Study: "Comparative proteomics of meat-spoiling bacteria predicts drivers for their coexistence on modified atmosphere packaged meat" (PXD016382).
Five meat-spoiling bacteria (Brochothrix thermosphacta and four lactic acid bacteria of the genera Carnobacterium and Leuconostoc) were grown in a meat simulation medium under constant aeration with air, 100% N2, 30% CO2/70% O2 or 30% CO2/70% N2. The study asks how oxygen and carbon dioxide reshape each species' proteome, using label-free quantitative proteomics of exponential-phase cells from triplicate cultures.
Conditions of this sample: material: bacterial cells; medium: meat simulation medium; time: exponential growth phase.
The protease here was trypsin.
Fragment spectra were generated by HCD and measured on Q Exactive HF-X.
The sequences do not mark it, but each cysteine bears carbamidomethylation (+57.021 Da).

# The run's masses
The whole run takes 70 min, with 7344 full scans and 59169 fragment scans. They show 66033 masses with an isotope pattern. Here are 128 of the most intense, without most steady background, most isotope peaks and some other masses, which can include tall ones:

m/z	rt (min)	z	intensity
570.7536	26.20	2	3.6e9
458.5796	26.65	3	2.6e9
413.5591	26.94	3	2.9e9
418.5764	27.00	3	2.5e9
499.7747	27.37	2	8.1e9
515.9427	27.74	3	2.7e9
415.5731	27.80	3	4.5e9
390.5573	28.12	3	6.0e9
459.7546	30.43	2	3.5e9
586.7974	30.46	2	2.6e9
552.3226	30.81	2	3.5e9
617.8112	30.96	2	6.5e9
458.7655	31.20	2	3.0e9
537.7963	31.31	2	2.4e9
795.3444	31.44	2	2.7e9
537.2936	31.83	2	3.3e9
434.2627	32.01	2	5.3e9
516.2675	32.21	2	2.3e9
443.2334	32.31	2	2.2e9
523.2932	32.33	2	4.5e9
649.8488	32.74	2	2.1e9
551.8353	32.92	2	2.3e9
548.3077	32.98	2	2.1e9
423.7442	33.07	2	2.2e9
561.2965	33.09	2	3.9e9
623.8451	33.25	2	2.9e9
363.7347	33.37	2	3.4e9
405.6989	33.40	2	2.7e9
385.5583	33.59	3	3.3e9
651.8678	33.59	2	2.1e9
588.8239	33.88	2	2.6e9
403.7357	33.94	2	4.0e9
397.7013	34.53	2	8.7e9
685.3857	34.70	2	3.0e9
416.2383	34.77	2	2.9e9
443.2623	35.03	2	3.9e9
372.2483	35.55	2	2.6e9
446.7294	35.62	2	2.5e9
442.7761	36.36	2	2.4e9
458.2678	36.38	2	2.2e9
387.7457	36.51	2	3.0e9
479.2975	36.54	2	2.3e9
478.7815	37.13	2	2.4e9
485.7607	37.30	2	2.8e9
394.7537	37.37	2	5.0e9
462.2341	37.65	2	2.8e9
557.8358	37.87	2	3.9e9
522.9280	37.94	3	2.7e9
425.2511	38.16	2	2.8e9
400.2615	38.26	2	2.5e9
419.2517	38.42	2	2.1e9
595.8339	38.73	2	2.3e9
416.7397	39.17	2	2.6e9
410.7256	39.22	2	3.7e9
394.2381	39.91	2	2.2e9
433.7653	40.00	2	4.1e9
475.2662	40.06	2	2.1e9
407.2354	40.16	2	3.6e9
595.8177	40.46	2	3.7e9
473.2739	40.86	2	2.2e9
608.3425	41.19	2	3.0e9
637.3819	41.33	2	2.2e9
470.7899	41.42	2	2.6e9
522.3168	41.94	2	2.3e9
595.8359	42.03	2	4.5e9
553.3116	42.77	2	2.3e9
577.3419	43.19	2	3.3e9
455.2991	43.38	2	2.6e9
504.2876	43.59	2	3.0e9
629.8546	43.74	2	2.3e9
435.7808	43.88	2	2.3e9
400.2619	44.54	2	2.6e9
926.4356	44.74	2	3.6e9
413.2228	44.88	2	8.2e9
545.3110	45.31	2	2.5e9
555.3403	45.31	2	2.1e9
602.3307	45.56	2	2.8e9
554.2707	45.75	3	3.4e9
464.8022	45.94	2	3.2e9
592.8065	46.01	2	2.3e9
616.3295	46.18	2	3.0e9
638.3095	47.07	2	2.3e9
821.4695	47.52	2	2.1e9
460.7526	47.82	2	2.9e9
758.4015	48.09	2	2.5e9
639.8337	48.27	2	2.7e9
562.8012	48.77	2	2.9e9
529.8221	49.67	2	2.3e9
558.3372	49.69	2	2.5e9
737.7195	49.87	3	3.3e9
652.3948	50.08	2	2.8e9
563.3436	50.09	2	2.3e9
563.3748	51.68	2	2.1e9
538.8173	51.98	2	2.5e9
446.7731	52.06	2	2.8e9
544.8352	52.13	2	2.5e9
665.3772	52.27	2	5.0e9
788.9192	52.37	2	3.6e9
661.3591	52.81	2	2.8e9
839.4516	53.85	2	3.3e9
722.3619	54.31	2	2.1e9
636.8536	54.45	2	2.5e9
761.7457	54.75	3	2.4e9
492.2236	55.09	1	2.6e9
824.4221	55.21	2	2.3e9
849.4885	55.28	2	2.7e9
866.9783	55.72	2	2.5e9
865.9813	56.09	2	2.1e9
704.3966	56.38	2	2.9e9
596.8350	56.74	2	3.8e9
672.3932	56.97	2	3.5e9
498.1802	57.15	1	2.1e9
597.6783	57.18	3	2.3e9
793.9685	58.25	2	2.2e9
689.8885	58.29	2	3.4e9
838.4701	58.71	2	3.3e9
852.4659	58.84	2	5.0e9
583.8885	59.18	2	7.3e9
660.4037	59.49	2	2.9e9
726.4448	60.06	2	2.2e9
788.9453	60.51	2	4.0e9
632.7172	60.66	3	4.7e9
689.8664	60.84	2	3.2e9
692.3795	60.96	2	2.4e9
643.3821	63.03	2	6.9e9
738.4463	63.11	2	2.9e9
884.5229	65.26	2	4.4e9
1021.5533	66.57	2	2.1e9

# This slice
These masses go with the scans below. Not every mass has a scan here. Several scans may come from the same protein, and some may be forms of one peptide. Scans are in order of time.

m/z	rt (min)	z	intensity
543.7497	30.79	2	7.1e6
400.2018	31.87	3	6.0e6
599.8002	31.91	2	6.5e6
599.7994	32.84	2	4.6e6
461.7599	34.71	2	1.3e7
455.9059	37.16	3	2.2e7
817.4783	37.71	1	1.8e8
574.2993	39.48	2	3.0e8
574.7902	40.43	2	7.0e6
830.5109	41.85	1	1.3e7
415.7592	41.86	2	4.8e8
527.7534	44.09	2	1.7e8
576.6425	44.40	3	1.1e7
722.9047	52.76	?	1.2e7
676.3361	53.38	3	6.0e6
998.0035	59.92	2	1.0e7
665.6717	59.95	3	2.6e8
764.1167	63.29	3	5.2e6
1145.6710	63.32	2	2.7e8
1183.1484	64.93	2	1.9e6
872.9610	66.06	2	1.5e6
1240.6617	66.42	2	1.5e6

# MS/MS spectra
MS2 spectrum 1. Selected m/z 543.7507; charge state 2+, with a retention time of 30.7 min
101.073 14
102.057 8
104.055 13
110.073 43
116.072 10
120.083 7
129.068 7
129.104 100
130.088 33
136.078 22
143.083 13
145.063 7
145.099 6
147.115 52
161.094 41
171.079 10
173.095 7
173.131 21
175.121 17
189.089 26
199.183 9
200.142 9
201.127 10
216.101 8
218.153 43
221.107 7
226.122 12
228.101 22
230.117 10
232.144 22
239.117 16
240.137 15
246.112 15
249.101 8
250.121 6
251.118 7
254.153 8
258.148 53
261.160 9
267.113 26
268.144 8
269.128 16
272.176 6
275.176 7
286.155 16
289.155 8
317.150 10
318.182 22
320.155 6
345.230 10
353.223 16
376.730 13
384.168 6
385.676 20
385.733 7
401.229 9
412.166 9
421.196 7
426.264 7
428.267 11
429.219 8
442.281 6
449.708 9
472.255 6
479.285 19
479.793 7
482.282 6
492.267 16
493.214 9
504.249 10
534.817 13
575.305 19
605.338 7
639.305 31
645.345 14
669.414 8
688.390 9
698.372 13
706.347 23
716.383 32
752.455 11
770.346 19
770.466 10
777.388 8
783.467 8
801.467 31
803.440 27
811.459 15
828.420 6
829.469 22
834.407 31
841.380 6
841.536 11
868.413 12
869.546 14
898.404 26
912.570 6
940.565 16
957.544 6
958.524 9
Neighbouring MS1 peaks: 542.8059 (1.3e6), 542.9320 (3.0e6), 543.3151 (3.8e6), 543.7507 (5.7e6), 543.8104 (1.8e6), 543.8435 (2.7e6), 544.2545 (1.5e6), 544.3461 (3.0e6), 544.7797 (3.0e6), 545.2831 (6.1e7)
Potential peptides: {"TSGAMM(ox)M(ox)LGR": "near certain, 98%"}
Matched peaks:
161.094: a2
834.407: y8-64
639.305: y5
898.404: y8
189.089: b2
706.347: y6-64
232.144: y2
228.101: b3-18
385.676: y6(2+)
575.305: y5-64
770.346: y6
175.121: y1
492.267: y4
246.112: b3
104.055: M immonium
428.267: y4-64
345.230: y3
171.079: b2-18
317.150: b4
449.708: y8(2+)
216.101: SGA internal
289.155: a4
777.388: y7-64
421.196: y7(2+)
320.155: y5(2+)
841.380: y7

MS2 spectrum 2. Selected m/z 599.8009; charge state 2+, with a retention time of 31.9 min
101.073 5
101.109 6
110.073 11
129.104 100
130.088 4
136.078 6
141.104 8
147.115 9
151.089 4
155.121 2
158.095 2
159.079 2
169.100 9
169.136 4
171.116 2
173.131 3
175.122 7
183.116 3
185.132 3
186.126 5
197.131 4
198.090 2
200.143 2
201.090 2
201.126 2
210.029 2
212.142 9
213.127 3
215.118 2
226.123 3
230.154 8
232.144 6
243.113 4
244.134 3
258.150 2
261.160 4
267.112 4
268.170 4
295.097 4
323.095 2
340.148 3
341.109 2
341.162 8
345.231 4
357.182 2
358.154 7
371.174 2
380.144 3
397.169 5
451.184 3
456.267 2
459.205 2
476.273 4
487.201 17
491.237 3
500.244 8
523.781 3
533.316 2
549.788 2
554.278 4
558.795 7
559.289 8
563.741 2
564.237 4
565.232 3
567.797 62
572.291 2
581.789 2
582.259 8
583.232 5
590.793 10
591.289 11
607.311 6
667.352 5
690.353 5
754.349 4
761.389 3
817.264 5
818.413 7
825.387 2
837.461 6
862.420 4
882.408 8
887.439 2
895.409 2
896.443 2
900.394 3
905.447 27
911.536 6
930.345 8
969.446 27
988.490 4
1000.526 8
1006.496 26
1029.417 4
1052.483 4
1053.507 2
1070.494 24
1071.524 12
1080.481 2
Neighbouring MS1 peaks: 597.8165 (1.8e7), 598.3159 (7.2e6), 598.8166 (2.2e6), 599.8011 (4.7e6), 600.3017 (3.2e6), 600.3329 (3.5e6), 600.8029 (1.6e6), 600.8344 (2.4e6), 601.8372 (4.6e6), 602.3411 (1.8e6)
Against scan 1, this peptide measures about 112.10 Da heavier. The peaks in common include that scan's y1, y2 and y3.
Potential peptides: {"KTSGAM(ox)MMLGR": "very likely, 90%", "KTSGAMM(ox)MLGR": "long shot, 5%"}
Matched peaks (top candidate):
567.797: parent-64(2+)
905.447: y9-64
969.446: y9
1006.496: y10-64
1070.494: y10
591.289: parent-17(2+)
590.793: parent-18(2+)
212.142: b2-18
882.408: y8
230.154: b2
175.122: y1
818.413: y8-64
101.109: a1
607.311: y5
232.144: y2
690.353: y6-64
476.273: y4
754.349: y6
1052.483: y10-18
345.231: y3
761.389: y7-64
213.127: b2-17
825.387: y7
357.182: b4-17
158.095: y1-17
215.118: y2-17
Another precursor seems to contribute: KAYGIVSGYNK [z=2] - y1 147.115, b2 200.143, y2 261.160, b5 533.316, y6 667.352, y8 837.461, y9 1000.526

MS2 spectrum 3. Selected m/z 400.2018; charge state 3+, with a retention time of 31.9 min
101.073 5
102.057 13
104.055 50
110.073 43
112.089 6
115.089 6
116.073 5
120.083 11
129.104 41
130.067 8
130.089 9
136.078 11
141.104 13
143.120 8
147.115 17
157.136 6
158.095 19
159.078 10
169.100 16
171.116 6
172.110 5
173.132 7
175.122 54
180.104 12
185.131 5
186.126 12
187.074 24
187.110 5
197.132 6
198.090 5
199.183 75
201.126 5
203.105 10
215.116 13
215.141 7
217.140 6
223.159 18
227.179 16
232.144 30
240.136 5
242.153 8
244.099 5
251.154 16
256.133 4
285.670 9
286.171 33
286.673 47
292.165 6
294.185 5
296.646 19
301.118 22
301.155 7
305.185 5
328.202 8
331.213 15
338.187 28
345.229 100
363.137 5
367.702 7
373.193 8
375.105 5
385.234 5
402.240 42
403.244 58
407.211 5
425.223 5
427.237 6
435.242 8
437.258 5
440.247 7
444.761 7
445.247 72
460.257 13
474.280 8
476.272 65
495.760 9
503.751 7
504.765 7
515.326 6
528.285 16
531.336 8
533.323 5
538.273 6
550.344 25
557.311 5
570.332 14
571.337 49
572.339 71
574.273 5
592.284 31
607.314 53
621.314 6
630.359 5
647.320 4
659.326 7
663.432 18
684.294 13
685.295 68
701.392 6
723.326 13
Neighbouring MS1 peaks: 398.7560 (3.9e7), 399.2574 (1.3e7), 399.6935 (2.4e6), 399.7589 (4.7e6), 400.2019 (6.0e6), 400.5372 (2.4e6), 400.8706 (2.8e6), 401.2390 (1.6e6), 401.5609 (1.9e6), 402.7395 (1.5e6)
The same neutral mass as scan 2, at another charge and at about the same time. Recurring here: scan 2's y1, y2, y3, y4 and y5.
Potential peptides: {"KTSGAM(ox)MMLGR": "near certain, 99%"}
Matched peaks:
345.229: y3
445.247: b5
476.272: y4
175.122: y1
607.314: y5
104.055: M immonium
592.284: b6
232.144: y2
296.646: b6(2+)
158.095: y1-17
528.285: b6-64
215.116: y2-17
723.326: b7
328.202: y3-17
659.326: b7-64
427.237: b5-18
112.089: R-17 immonium
363.137: SGAM(ox) internal
574.273: b6-18

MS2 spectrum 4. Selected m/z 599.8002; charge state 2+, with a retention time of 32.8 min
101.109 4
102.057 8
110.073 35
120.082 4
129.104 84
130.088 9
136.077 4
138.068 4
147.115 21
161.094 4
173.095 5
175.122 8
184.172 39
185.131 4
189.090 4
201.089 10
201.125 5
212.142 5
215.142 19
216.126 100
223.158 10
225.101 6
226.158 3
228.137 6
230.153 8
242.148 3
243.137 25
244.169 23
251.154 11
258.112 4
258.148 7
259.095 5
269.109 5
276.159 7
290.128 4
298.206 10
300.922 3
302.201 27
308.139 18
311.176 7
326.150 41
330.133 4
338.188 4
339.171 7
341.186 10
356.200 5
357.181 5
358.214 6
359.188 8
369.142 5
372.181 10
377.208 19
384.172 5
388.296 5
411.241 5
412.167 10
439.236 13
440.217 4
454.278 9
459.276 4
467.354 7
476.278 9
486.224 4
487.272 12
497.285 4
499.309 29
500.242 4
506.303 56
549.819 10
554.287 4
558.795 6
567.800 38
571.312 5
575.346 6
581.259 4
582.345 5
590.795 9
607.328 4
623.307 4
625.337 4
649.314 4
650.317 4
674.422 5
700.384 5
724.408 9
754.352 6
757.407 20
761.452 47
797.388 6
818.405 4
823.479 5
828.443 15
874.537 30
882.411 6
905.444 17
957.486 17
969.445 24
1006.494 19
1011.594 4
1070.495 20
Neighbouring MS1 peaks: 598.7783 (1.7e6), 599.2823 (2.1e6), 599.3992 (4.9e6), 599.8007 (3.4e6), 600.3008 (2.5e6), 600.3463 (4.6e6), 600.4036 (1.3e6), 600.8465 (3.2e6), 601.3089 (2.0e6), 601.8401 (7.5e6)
The same precursor as scan 2. A modification may sit on another residue here, which would move the fragments between the two sites. The peaks in common include that scan's b2, y1, y6, y8, y9 and y10.
Potential peptides: {"KTSGAMM(ox)MLGR": "likely, 70%", "KTSGAMMM(ox)LGR": "long shot, 15%"}
Matched peaks (top candidate):
567.800: parent-64(2+)
969.445: y9
1070.495: y10
1006.494: y10-64
905.444: y9-64
590.795: parent-18(2+)
230.153: b2
175.122: y1
882.411: y8
754.352: y6
212.142: b2-18
357.181: b4-17
356.200: b4-18
623.307: y5
101.109: a1
Another precursor seems to contribute: TSHISVVVTEK [z=2] - y1 147.115, b2 189.090, y2 276.159, b3 326.150, y3 377.208, b4 439.236, y4 476.278, y5 575.346, b6 625.337, y6 674.422, b7 724.408, y7 761.452, b8 823.479, y8 874.537, y9 1011.594

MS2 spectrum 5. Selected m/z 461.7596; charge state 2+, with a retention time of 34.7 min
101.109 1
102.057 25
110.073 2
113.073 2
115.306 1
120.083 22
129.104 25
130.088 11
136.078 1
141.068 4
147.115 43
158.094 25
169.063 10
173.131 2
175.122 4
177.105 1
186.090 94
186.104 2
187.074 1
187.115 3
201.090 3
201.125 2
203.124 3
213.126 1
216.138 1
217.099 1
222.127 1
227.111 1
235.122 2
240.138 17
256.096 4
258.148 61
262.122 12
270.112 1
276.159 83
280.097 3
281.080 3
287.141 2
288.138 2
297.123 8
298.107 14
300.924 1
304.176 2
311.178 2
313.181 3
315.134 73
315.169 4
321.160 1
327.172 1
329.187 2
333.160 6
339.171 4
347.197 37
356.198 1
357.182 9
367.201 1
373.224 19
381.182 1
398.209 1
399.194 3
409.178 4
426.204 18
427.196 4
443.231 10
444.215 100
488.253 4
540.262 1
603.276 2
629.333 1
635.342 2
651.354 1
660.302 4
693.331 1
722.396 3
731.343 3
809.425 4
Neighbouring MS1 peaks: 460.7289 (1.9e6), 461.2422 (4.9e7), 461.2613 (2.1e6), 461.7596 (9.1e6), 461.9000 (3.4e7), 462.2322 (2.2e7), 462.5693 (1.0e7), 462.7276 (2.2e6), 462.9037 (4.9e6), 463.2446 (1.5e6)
Potential peptides: {"LSAGNIGYK": "very likely, 85%"}
Matched peaks:
147.115: y1
129.104: y1-18
426.204: b5-17
130.088: y1-17
443.231: b5
809.425: y8
722.396: y7
311.178: b4-18
329.187: b4
173.131: a2
201.125: b2
651.354: y6
101.109: K immonium
367.201: y3
136.078: Y immonium

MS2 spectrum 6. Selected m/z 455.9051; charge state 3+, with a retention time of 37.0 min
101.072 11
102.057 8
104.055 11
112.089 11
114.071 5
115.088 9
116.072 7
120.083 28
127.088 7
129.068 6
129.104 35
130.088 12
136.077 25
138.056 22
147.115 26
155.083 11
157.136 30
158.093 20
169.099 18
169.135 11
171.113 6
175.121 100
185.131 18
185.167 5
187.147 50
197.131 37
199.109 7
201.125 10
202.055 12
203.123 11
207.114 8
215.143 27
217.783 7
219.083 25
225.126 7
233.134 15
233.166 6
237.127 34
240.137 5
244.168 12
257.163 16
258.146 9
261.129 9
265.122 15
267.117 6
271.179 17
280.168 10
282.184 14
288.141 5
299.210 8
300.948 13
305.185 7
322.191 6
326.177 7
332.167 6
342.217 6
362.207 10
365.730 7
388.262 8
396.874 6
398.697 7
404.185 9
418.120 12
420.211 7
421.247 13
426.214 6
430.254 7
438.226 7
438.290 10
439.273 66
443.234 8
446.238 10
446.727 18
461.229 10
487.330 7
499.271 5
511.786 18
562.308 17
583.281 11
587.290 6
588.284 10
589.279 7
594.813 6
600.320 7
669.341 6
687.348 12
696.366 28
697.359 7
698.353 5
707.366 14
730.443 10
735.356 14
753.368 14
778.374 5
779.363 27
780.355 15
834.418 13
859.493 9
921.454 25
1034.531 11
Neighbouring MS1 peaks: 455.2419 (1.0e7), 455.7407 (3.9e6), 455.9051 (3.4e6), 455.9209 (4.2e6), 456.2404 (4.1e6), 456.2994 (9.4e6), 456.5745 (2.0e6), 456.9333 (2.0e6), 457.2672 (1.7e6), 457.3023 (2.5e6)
Potential peptides: {"IAM(ox)LSFSTHGSAK": "near certain, 99%"}
Matched peaks:
129.104: y1-18
157.136: a2
120.083: F immonium
147.115: y1
921.454: y9
185.131: b2
834.418: y8
130.088: y1-17
687.348: y7
104.055: M immonium
1034.531: y10
201.125: y2-17
461.229: y9(2+)
362.207: y4
600.320: y6
305.185: y3
332.167: b3
669.341: y7-18
499.271: y5

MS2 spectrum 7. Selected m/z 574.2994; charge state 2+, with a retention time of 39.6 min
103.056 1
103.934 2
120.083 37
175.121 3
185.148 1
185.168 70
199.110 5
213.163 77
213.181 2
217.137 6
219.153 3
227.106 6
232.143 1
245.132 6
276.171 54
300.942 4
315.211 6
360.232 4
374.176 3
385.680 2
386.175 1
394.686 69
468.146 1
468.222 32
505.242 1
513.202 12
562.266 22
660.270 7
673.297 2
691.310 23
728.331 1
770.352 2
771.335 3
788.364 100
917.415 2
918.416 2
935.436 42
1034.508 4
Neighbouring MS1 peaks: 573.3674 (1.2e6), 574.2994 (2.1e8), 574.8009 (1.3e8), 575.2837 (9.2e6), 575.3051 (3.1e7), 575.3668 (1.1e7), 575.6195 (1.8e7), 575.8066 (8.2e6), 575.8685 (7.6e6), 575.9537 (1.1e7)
Potential peptides: {"IVFPEGNDTR": "near certain, 99%"}
Matched peaks:
788.364: y7
213.163: b2
185.168: a2
394.686: y7(2+)
276.171: y2
935.436: y8
120.083: F immonium
468.222: y8(2+)
691.310: y6
562.266: y5
513.202: PEGND internal
217.137: FP-28 internal
227.106: PE internal
245.132: FP internal
199.110: PE-28 internal
1034.508: y9
360.232: b3
175.121: y1
771.335: y7-17
374.176: y3-17
770.352: y7-18
385.680: y7-18(2+)
918.416: y8-17
673.297: y6-18
386.175: y7-17(2+)
505.242: y4

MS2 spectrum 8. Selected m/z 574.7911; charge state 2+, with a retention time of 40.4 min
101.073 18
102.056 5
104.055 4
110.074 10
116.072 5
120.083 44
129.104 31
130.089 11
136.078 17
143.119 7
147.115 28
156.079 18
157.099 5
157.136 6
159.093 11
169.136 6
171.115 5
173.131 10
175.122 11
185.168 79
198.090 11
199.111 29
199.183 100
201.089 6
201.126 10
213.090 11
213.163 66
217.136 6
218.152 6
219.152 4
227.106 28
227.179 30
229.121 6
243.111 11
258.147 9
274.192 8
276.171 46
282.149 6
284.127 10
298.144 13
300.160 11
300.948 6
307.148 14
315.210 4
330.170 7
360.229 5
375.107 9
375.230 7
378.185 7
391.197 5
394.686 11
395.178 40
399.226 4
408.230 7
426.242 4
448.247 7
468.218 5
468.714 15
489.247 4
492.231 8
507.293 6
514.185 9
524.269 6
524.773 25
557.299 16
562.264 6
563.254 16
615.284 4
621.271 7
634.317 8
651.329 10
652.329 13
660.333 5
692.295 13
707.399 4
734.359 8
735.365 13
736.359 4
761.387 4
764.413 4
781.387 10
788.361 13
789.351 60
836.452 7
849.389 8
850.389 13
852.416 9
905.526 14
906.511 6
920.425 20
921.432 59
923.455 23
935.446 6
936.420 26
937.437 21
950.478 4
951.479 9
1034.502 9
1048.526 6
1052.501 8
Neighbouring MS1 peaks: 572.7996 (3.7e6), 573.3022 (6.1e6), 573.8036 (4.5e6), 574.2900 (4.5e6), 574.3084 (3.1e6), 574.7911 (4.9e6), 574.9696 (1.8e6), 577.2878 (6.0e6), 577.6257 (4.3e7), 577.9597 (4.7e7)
Relative to scan 7, this peptide measures about 0.98 Da heavier. Shared peaks include that scan's b2, y1 and y2. Shifted by that mass, divided by the ion's charge: scan 7's y5 to 563.254, y6 to 692.295, y7 to 789.351, y7(2+) to 395.178, y8 to 936.420.
Potential peptides: {"IVFPEGN(deam)DTR": "very likely, 95%"}
Matched peaks:
185.168: a2
213.163: b2
789.351: y7
276.171: y2
120.083: F immonium
395.178: y7(2+)
936.420: y8
563.254: y5
468.714: y8(2+)
692.295: y6
175.122: y1
284.127: PEG internal
514.185: PEGN(deam)D internal
102.056: E immonium
391.197: y3

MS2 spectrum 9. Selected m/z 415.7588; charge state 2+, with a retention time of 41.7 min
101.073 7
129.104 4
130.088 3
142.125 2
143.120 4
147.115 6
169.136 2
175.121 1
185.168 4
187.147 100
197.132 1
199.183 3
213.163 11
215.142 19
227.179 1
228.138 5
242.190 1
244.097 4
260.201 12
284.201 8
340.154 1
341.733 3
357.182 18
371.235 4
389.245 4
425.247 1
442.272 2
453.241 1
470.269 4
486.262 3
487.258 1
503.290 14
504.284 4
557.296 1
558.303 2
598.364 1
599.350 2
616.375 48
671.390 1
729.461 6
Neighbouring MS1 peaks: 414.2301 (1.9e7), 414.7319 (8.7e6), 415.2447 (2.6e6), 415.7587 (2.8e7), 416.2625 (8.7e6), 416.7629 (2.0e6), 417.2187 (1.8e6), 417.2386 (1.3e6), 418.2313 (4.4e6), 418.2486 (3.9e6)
Potential peptides: {"TLINELK": "near certain, 99%"}
Matched peaks:
187.147: a2
616.375: y5
215.142: b2
357.182: INE internal
503.290: y4
260.201: y2
147.115: y1
729.461: y6
228.138: IN internal
129.104: y1-18
244.097: NE internal
389.245: y3
470.269: LINE internal
371.235: y3-18
199.183: LI-28 internal
486.262: y4-17
130.088: y1-17
599.350: y5-17
442.272: b4
242.190: y2-18
425.247: b4-17
197.132: b2-18
227.179: LI internal
598.364: y5-18

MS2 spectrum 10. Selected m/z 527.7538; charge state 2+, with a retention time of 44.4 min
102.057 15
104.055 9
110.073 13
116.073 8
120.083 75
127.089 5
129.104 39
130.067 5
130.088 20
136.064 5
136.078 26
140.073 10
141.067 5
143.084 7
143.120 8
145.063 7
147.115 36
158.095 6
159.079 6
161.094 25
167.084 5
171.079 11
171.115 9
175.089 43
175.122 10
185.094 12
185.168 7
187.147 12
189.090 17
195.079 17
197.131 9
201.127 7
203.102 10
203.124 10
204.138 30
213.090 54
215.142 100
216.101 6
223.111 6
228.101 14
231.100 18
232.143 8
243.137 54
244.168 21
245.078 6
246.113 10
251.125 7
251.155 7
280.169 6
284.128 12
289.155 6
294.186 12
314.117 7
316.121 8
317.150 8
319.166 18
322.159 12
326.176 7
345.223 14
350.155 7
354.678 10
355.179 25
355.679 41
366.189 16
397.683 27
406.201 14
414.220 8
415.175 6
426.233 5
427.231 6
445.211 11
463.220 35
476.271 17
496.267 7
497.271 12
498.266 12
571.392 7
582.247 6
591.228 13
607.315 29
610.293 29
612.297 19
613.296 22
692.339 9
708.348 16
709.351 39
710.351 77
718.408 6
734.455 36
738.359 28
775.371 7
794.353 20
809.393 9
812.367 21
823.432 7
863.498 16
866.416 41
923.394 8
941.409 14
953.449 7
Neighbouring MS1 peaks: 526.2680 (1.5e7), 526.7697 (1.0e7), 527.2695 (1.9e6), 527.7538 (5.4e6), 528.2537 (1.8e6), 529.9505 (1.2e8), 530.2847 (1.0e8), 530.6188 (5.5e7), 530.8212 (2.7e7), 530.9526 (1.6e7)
Relative to scan 1, this peptide measures about 31.99 Da lighter. The peaks in common include scan 1's b2, b3, b4, y1 and y2. Shifted by that mass: that scan's y5 to 607.315, y6 to 738.359, y7 to 809.393, y8 to 866.416.
Potential peptides: {"TSGAMMMLGR": "near certain, 99%"}
Matched peaks:
866.416: y8
607.315: y5
738.359: y6
161.094: a2
189.090: b2
476.271: y4
228.101: b3-18
171.079: b2-18
246.113: b3
175.122: y1
104.055: M immonium
809.393: y7
232.143: y2
317.150: b4
953.449: y9
289.155: a4
158.095: y1-17

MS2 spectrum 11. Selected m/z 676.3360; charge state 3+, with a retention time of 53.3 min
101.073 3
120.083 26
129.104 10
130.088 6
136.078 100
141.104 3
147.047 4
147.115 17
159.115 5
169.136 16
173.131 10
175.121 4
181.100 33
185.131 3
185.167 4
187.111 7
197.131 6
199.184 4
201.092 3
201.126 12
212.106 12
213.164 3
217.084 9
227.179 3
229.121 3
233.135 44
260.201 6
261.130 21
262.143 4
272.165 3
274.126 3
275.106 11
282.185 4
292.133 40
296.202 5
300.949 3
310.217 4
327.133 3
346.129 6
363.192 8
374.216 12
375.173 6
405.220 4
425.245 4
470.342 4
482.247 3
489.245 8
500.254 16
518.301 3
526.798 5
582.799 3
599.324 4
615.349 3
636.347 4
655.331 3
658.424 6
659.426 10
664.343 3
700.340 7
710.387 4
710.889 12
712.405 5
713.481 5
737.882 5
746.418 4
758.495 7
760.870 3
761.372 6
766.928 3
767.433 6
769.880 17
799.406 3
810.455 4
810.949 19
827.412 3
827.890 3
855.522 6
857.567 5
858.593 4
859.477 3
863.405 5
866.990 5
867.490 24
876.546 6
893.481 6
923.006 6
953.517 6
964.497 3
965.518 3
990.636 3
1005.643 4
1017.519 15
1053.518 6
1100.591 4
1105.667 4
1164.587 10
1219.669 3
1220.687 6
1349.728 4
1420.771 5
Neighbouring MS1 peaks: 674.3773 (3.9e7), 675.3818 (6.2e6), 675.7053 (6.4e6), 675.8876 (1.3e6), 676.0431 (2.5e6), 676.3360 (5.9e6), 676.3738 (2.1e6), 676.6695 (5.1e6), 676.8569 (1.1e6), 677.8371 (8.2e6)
Potential peptides: {"M(ox)LLDPNYFGTM(ox)LVHTDK": "near certain, 99%"}
Matched peaks:
136.078: Y immonium
233.135: a2
120.083: F immonium
261.130: b2
769.880: y13(2+)
147.115: y1
500.254: y4
1017.519: y9
374.216: b3
129.104: y1-18
1164.587: y10
363.192: y3
489.245: b4
700.340: b6
953.517: y9-64
375.173: PNY internal
130.088: y1-17
197.131: b2-64
761.372: y13-17(2+)
737.882: y13-64(2+)
712.405: y6
863.405: b7
310.217: b3-64
425.245: b4-64
1100.591: y10-64
599.324: y5
636.347: b6-64
262.143: y2
760.870: y13-18(2+)
327.133: DPN internal
799.406: b7-64
482.247: y4-18
582.799: y10(2+)
655.331: y11-18(2+)
Another precursor seems to contribute: YQLSLAEDDLYSRPLLK [z=3] - y2 260.201, b2 292.133, b3 405.220, y4 470.342, y6 713.481, y7 876.546

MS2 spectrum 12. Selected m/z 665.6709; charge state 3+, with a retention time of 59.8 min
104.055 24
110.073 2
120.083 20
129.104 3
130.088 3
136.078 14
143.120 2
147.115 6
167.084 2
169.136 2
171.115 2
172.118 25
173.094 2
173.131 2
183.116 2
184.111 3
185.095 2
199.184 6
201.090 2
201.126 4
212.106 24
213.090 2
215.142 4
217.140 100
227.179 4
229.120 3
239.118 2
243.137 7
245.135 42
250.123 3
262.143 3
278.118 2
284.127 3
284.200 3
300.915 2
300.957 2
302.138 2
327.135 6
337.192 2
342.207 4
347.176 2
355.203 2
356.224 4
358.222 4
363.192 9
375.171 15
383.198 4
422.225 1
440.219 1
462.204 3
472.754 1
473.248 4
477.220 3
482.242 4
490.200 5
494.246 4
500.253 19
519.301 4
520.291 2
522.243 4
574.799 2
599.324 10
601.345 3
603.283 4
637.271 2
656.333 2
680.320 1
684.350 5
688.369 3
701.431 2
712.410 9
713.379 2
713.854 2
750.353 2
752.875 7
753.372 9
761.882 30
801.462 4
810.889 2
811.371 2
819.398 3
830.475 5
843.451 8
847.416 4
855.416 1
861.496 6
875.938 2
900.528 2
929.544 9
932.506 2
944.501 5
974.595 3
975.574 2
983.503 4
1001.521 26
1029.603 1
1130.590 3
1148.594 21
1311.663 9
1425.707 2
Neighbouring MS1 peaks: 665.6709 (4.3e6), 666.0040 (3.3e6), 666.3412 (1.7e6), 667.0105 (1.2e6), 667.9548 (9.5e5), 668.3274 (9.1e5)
Against scan 11, this peptide measures about 32.00 Da lighter. Shared peaks include that scan's y1, y2, y3, y4, y5 and y6.
Potential peptides: {"MLLDPNYFGTMLVHTDK": "near certain, 99%"}
Matched peaks:
217.140: a2
245.135: b2
761.882: y13(2+)
1001.521: y9
104.055: M immonium
212.106: PN internal
1148.594: y10
120.083: F immonium
500.253: y4
375.171: PNY internal
136.078: Y immonium
599.324: y5
712.410: y6
1311.663: y11
363.192: y3
753.372: y13-17(2+)
843.451: y7
752.875: y13-18(2+)
199.184: LL-28 internal
327.135: DPN internal
147.115: y1
490.200: DPNY internal
944.501: y8
684.350: b6
201.126: LD-28 internal
473.248: b4
342.207: LLD internal
482.242: y4-18
358.222: b3
983.503: y9-18
847.416: b7
522.243: PNYF internal
227.179: LL internal
184.111: PN-28 internal
819.398: y14(2+)
229.120: LD internal
262.143: y2
1130.590: y10-18
129.104: y1-18
250.123: NY-28 internal
130.088: y1-17
239.118: HT internal
1425.707: y12
656.333: y11(2+)
213.090: DP internal
110.073: H immonium
278.118: NY internal
810.889: y14-17(2+)
875.938: y15(2+)
185.095: DP-28 internal
173.094: y3-18(2+)
574.799: y10(2+)
422.225: y7(2+)
440.219: LDPN internal
472.754: y8(2+)

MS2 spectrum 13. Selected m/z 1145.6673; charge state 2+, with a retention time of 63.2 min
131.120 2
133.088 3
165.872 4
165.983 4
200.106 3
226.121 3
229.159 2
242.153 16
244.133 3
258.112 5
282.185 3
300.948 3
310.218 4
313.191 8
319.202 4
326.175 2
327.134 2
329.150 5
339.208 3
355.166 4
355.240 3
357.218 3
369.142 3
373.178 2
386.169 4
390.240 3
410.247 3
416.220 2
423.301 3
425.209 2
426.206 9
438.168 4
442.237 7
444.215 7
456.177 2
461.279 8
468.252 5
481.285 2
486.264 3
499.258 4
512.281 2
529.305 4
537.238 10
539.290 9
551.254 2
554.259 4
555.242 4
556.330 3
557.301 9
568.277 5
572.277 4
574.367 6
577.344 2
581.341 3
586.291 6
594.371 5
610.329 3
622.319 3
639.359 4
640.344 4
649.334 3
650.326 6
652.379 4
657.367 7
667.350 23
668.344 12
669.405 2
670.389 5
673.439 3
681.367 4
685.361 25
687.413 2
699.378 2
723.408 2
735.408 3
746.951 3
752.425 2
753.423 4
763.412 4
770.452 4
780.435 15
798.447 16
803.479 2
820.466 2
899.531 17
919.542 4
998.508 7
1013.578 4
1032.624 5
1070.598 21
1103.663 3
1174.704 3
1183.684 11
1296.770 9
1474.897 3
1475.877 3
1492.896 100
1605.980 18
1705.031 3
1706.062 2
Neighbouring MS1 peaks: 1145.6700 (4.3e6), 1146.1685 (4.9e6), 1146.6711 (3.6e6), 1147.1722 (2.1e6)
Potential peptides: {"LQAEGSVIPVLLGNPEVIAATAK": "near certain, 99%"}
Matched peaks:
1492.896: y15
685.361: b7
667.350: b7-18
1070.598: y11
1605.980: y16
899.531: y9
798.447: b8
242.153: b2
780.435: b8-18
1183.684: y12
1296.770: y13
461.279: y5
313.191: b3
657.367: a7
442.237: b4
586.291: b6
574.367: y6
568.277: b6-18
594.371: PVLLGN internal
258.112: AEG internal
329.150: QAE internal
1013.578: y10
310.218: VIP internal
499.258: b5
770.452: a8
319.202: y3
1475.877: y15-17
746.951: y15(2+)
357.218: GSVI internal
423.301: IPVL internal
390.240: y4
226.121: GSV-18 internal
355.240: VIAA internal
581.341: PEVIAA internal
673.439: y7
244.133: GSV internal
200.106: QA internal
373.178: EGSV internal
425.209: b4-17
326.175: PEV internal

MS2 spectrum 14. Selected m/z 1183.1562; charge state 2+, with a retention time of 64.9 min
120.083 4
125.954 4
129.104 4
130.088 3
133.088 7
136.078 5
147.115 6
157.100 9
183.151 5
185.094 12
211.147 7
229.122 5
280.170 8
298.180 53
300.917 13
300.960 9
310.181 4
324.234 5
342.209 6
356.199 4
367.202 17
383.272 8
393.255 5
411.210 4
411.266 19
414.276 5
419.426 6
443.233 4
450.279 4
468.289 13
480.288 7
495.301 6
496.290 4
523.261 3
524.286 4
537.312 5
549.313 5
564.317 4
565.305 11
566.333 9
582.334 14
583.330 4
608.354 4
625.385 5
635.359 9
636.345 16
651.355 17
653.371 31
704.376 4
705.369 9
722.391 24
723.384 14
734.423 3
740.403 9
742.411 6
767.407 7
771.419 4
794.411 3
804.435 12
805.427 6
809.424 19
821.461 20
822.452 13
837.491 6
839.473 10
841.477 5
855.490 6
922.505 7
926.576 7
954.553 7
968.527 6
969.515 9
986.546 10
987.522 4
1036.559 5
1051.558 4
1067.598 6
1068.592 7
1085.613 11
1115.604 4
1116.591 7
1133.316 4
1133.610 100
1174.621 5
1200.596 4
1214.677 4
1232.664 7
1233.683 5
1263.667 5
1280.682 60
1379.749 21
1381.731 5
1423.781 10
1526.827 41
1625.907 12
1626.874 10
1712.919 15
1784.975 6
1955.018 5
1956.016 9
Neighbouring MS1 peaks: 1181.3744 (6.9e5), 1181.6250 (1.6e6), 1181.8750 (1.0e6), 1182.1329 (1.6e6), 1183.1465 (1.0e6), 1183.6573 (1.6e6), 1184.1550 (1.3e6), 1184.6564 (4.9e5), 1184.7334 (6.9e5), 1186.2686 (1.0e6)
Compared with scan 5, the neutral mass is about 1442.79 Da heavier. The peaks in common include scan 5's y1, y3, y6, y7 and y8.
Potential peptides: {"SPLLGNASVFVFPNLSAGNIGYK": "near certain, 99%"}
Matched peaks:
1133.610: y11
1280.682: y12
298.180: b3
1526.827: y14
653.371: b7
722.391: y7
1379.749: y13
821.461: b9-18
411.266: b4
809.424: y8
651.355: y6
367.202: y3
636.345: b7-17
1712.919: y16
582.334: b6
723.384: b8-17
822.452: b9-17
468.289: b5
185.094: b2
1085.613: b11
565.305: b6-17
1626.874: b16-17
839.473: b9
986.546: b10
635.359: b7-18
740.403: b8
705.369: y7-17
1956.016: y19+i
157.100: a2
969.515: b10-17
280.170: b3-18
383.272: a4
480.288: y4
1068.592: b11-17
922.505: y9
1116.591: y11-17
211.147: PL internal
968.527: b10-18
147.115: y1
1067.598: b11-18
495.301: PLLGN internal
324.234: PLL internal
393.255: b4-18
1955.018: y19
136.078: Y immonium
183.151: PL-28 internal
1036.559: y10
120.083: F immonium
450.279: b5-18
310.181: y2
356.199: LGNA internal
1214.677: b12-18
1115.604: y11-18
564.317: b6-18
129.104: y1-18
130.088: y1-17

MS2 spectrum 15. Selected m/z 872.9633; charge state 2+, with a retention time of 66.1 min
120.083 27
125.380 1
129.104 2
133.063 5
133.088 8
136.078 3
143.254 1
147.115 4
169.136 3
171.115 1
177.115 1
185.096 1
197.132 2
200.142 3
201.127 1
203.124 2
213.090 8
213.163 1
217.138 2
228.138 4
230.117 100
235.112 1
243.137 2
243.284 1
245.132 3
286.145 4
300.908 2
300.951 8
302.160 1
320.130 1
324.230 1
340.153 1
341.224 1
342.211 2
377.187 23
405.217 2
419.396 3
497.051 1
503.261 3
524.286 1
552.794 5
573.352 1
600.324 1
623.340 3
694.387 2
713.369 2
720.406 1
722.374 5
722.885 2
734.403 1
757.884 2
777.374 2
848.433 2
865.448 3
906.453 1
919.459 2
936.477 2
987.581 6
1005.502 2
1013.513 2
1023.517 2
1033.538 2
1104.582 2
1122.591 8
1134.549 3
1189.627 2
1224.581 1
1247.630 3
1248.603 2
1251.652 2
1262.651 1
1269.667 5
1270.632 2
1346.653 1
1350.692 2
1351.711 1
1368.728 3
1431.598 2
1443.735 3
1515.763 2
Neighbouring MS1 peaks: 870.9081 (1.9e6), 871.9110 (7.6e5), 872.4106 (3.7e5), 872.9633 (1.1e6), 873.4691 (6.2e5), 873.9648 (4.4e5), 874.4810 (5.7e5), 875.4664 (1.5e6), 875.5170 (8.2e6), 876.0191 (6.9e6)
Potential peptides: {"APDSPLLGNASVFVFPN": "near certain, 99%"}
Matched peaks:
230.117: y2
120.083: F immonium
377.187: y3
213.090: y2-17
1122.591: b12
1269.667: b13
722.374: y6
133.063: y1
1368.728: b14
245.132: FP internal
865.448: b9
1443.735: y14-18
217.138: FP-28 internal
936.477: b10
1104.582: b12-18
694.387: b7
848.433: b9-17
1005.502: b11-18
1023.517: b11
1251.652: b13-18
1033.538: y10-18
1350.692: b14-18
1515.763: b15
405.217: ASVF internal
919.459: b10-17
1351.711: b14-17
171.115: LG internal
324.230: PLL internal
185.096: SP internal

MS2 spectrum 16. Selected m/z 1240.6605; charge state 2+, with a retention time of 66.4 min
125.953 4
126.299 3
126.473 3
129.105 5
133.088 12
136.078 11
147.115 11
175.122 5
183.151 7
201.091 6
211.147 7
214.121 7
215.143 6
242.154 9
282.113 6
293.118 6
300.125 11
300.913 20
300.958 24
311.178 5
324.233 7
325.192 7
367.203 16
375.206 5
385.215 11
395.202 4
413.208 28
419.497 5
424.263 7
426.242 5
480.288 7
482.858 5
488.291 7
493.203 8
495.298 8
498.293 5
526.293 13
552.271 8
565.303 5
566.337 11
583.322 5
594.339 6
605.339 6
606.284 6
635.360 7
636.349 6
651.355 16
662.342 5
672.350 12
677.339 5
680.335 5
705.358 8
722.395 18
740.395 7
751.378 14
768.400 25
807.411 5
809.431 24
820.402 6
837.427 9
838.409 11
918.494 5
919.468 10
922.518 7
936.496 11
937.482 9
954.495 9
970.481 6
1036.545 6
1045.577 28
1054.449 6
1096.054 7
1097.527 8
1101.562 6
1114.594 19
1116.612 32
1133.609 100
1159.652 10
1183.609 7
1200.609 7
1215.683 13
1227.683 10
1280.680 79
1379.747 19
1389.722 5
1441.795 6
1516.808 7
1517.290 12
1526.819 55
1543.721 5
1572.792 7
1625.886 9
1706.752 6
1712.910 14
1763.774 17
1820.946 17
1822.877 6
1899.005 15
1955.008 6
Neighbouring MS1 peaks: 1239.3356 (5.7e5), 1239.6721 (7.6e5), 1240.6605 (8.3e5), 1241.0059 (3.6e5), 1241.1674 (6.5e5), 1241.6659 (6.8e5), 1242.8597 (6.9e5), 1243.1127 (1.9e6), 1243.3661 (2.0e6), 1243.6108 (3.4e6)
Against scan 14, the neutral mass is about 115.01 Da heavier. The peaks in common include that scan's y9, y10, y11, y12, y13, y14, y16 and y19. Shifted by that mass: scan 14's b9 to 954.495 (b10 here), b10 to 1101.562 (b11 here).
Potential peptides: {"DSPLLGNASVFVFPNLSAGNIGYK": "near certain, 99%"}
Matched peaks:
1133.609: y11
1280.680: y12
1526.819: y14
413.208: b4
768.400: b8
809.431: y8
1379.747: y13
722.395: y7
367.203: y3
651.355: y6
1712.910: y16
751.378: b8-17
526.293: b5
300.125: b3
936.496: b10-18
385.215: a4
136.078: Y immonium
838.409: b9-17
566.337: PLLGNA internal
147.115: y1
837.427: b9-18
954.495: b10
1625.886: y15
937.482: b10-17
495.298: PLLGN internal
705.358: y7-17
211.147: PL internal
480.288: y4
183.151: PL-28 internal
922.518: y9
1183.609: b12-17
324.233: PLL internal
325.192: PNL internal
282.113: b3-18
1101.562: b11
594.339: y5
1036.545: y10
1955.008: y19
583.322: b6
565.303: b6-18
680.335: b7-17
129.105: y1-18
395.202: b4-18

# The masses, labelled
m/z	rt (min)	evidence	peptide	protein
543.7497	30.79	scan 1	TSGAMM(ox)M(ox)LGR	pta
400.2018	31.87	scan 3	KTSGAM(ox)MMLGR	pta
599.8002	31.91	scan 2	KTSGAM(ox)MMLGR (site uncertain)	pta
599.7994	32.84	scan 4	KTSGAMM(ox)MLGR (site uncertain)	pta
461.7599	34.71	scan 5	LSAGNIGYK	pta
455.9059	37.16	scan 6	IAM(ox)LSFSTHGSAK	pta
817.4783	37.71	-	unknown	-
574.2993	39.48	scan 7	IVFPEGNDTR	pta
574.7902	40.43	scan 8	IVFPEGN(deam)DTR	pta
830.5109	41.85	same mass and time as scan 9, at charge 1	TLINELK	pta
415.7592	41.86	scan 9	TLINELK	pta
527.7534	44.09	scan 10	TSGAMMMLGR	pta
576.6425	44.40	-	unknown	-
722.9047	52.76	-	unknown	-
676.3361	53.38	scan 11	M(ox)LLDPNYFGTM(ox)LVHTDK	pta
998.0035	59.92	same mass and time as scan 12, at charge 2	MLLDPNYFGTMLVHTDK	pta
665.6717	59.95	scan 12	MLLDPNYFGTMLVHTDK	pta
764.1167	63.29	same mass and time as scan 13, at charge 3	LQAEGSVIPVLLGNPEVIAATAK	pta
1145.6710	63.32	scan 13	LQAEGSVIPVLLGNPEVIAATAK	pta
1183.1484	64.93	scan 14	SPLLGNASVFVFPNLSAGNIGYK	pta
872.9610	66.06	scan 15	APDSPLLGNASVFVFPN	pta
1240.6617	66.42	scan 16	DSPLLGNASVFVFPNLSAGNIGYK	pta

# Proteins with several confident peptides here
- Scans 1, 2, 3, 4, 5, 6, 7, 8, 9, 10, 11, 12, 13, 14, 15 and 16: 11 peptides of Phosphate acetyltransferase (pta, A0A1D2L2U4). These scans cover residues 3-9, 19-28, 36-58, 101-117, 148-158, 198-210 and 252-277 of its 325 residues.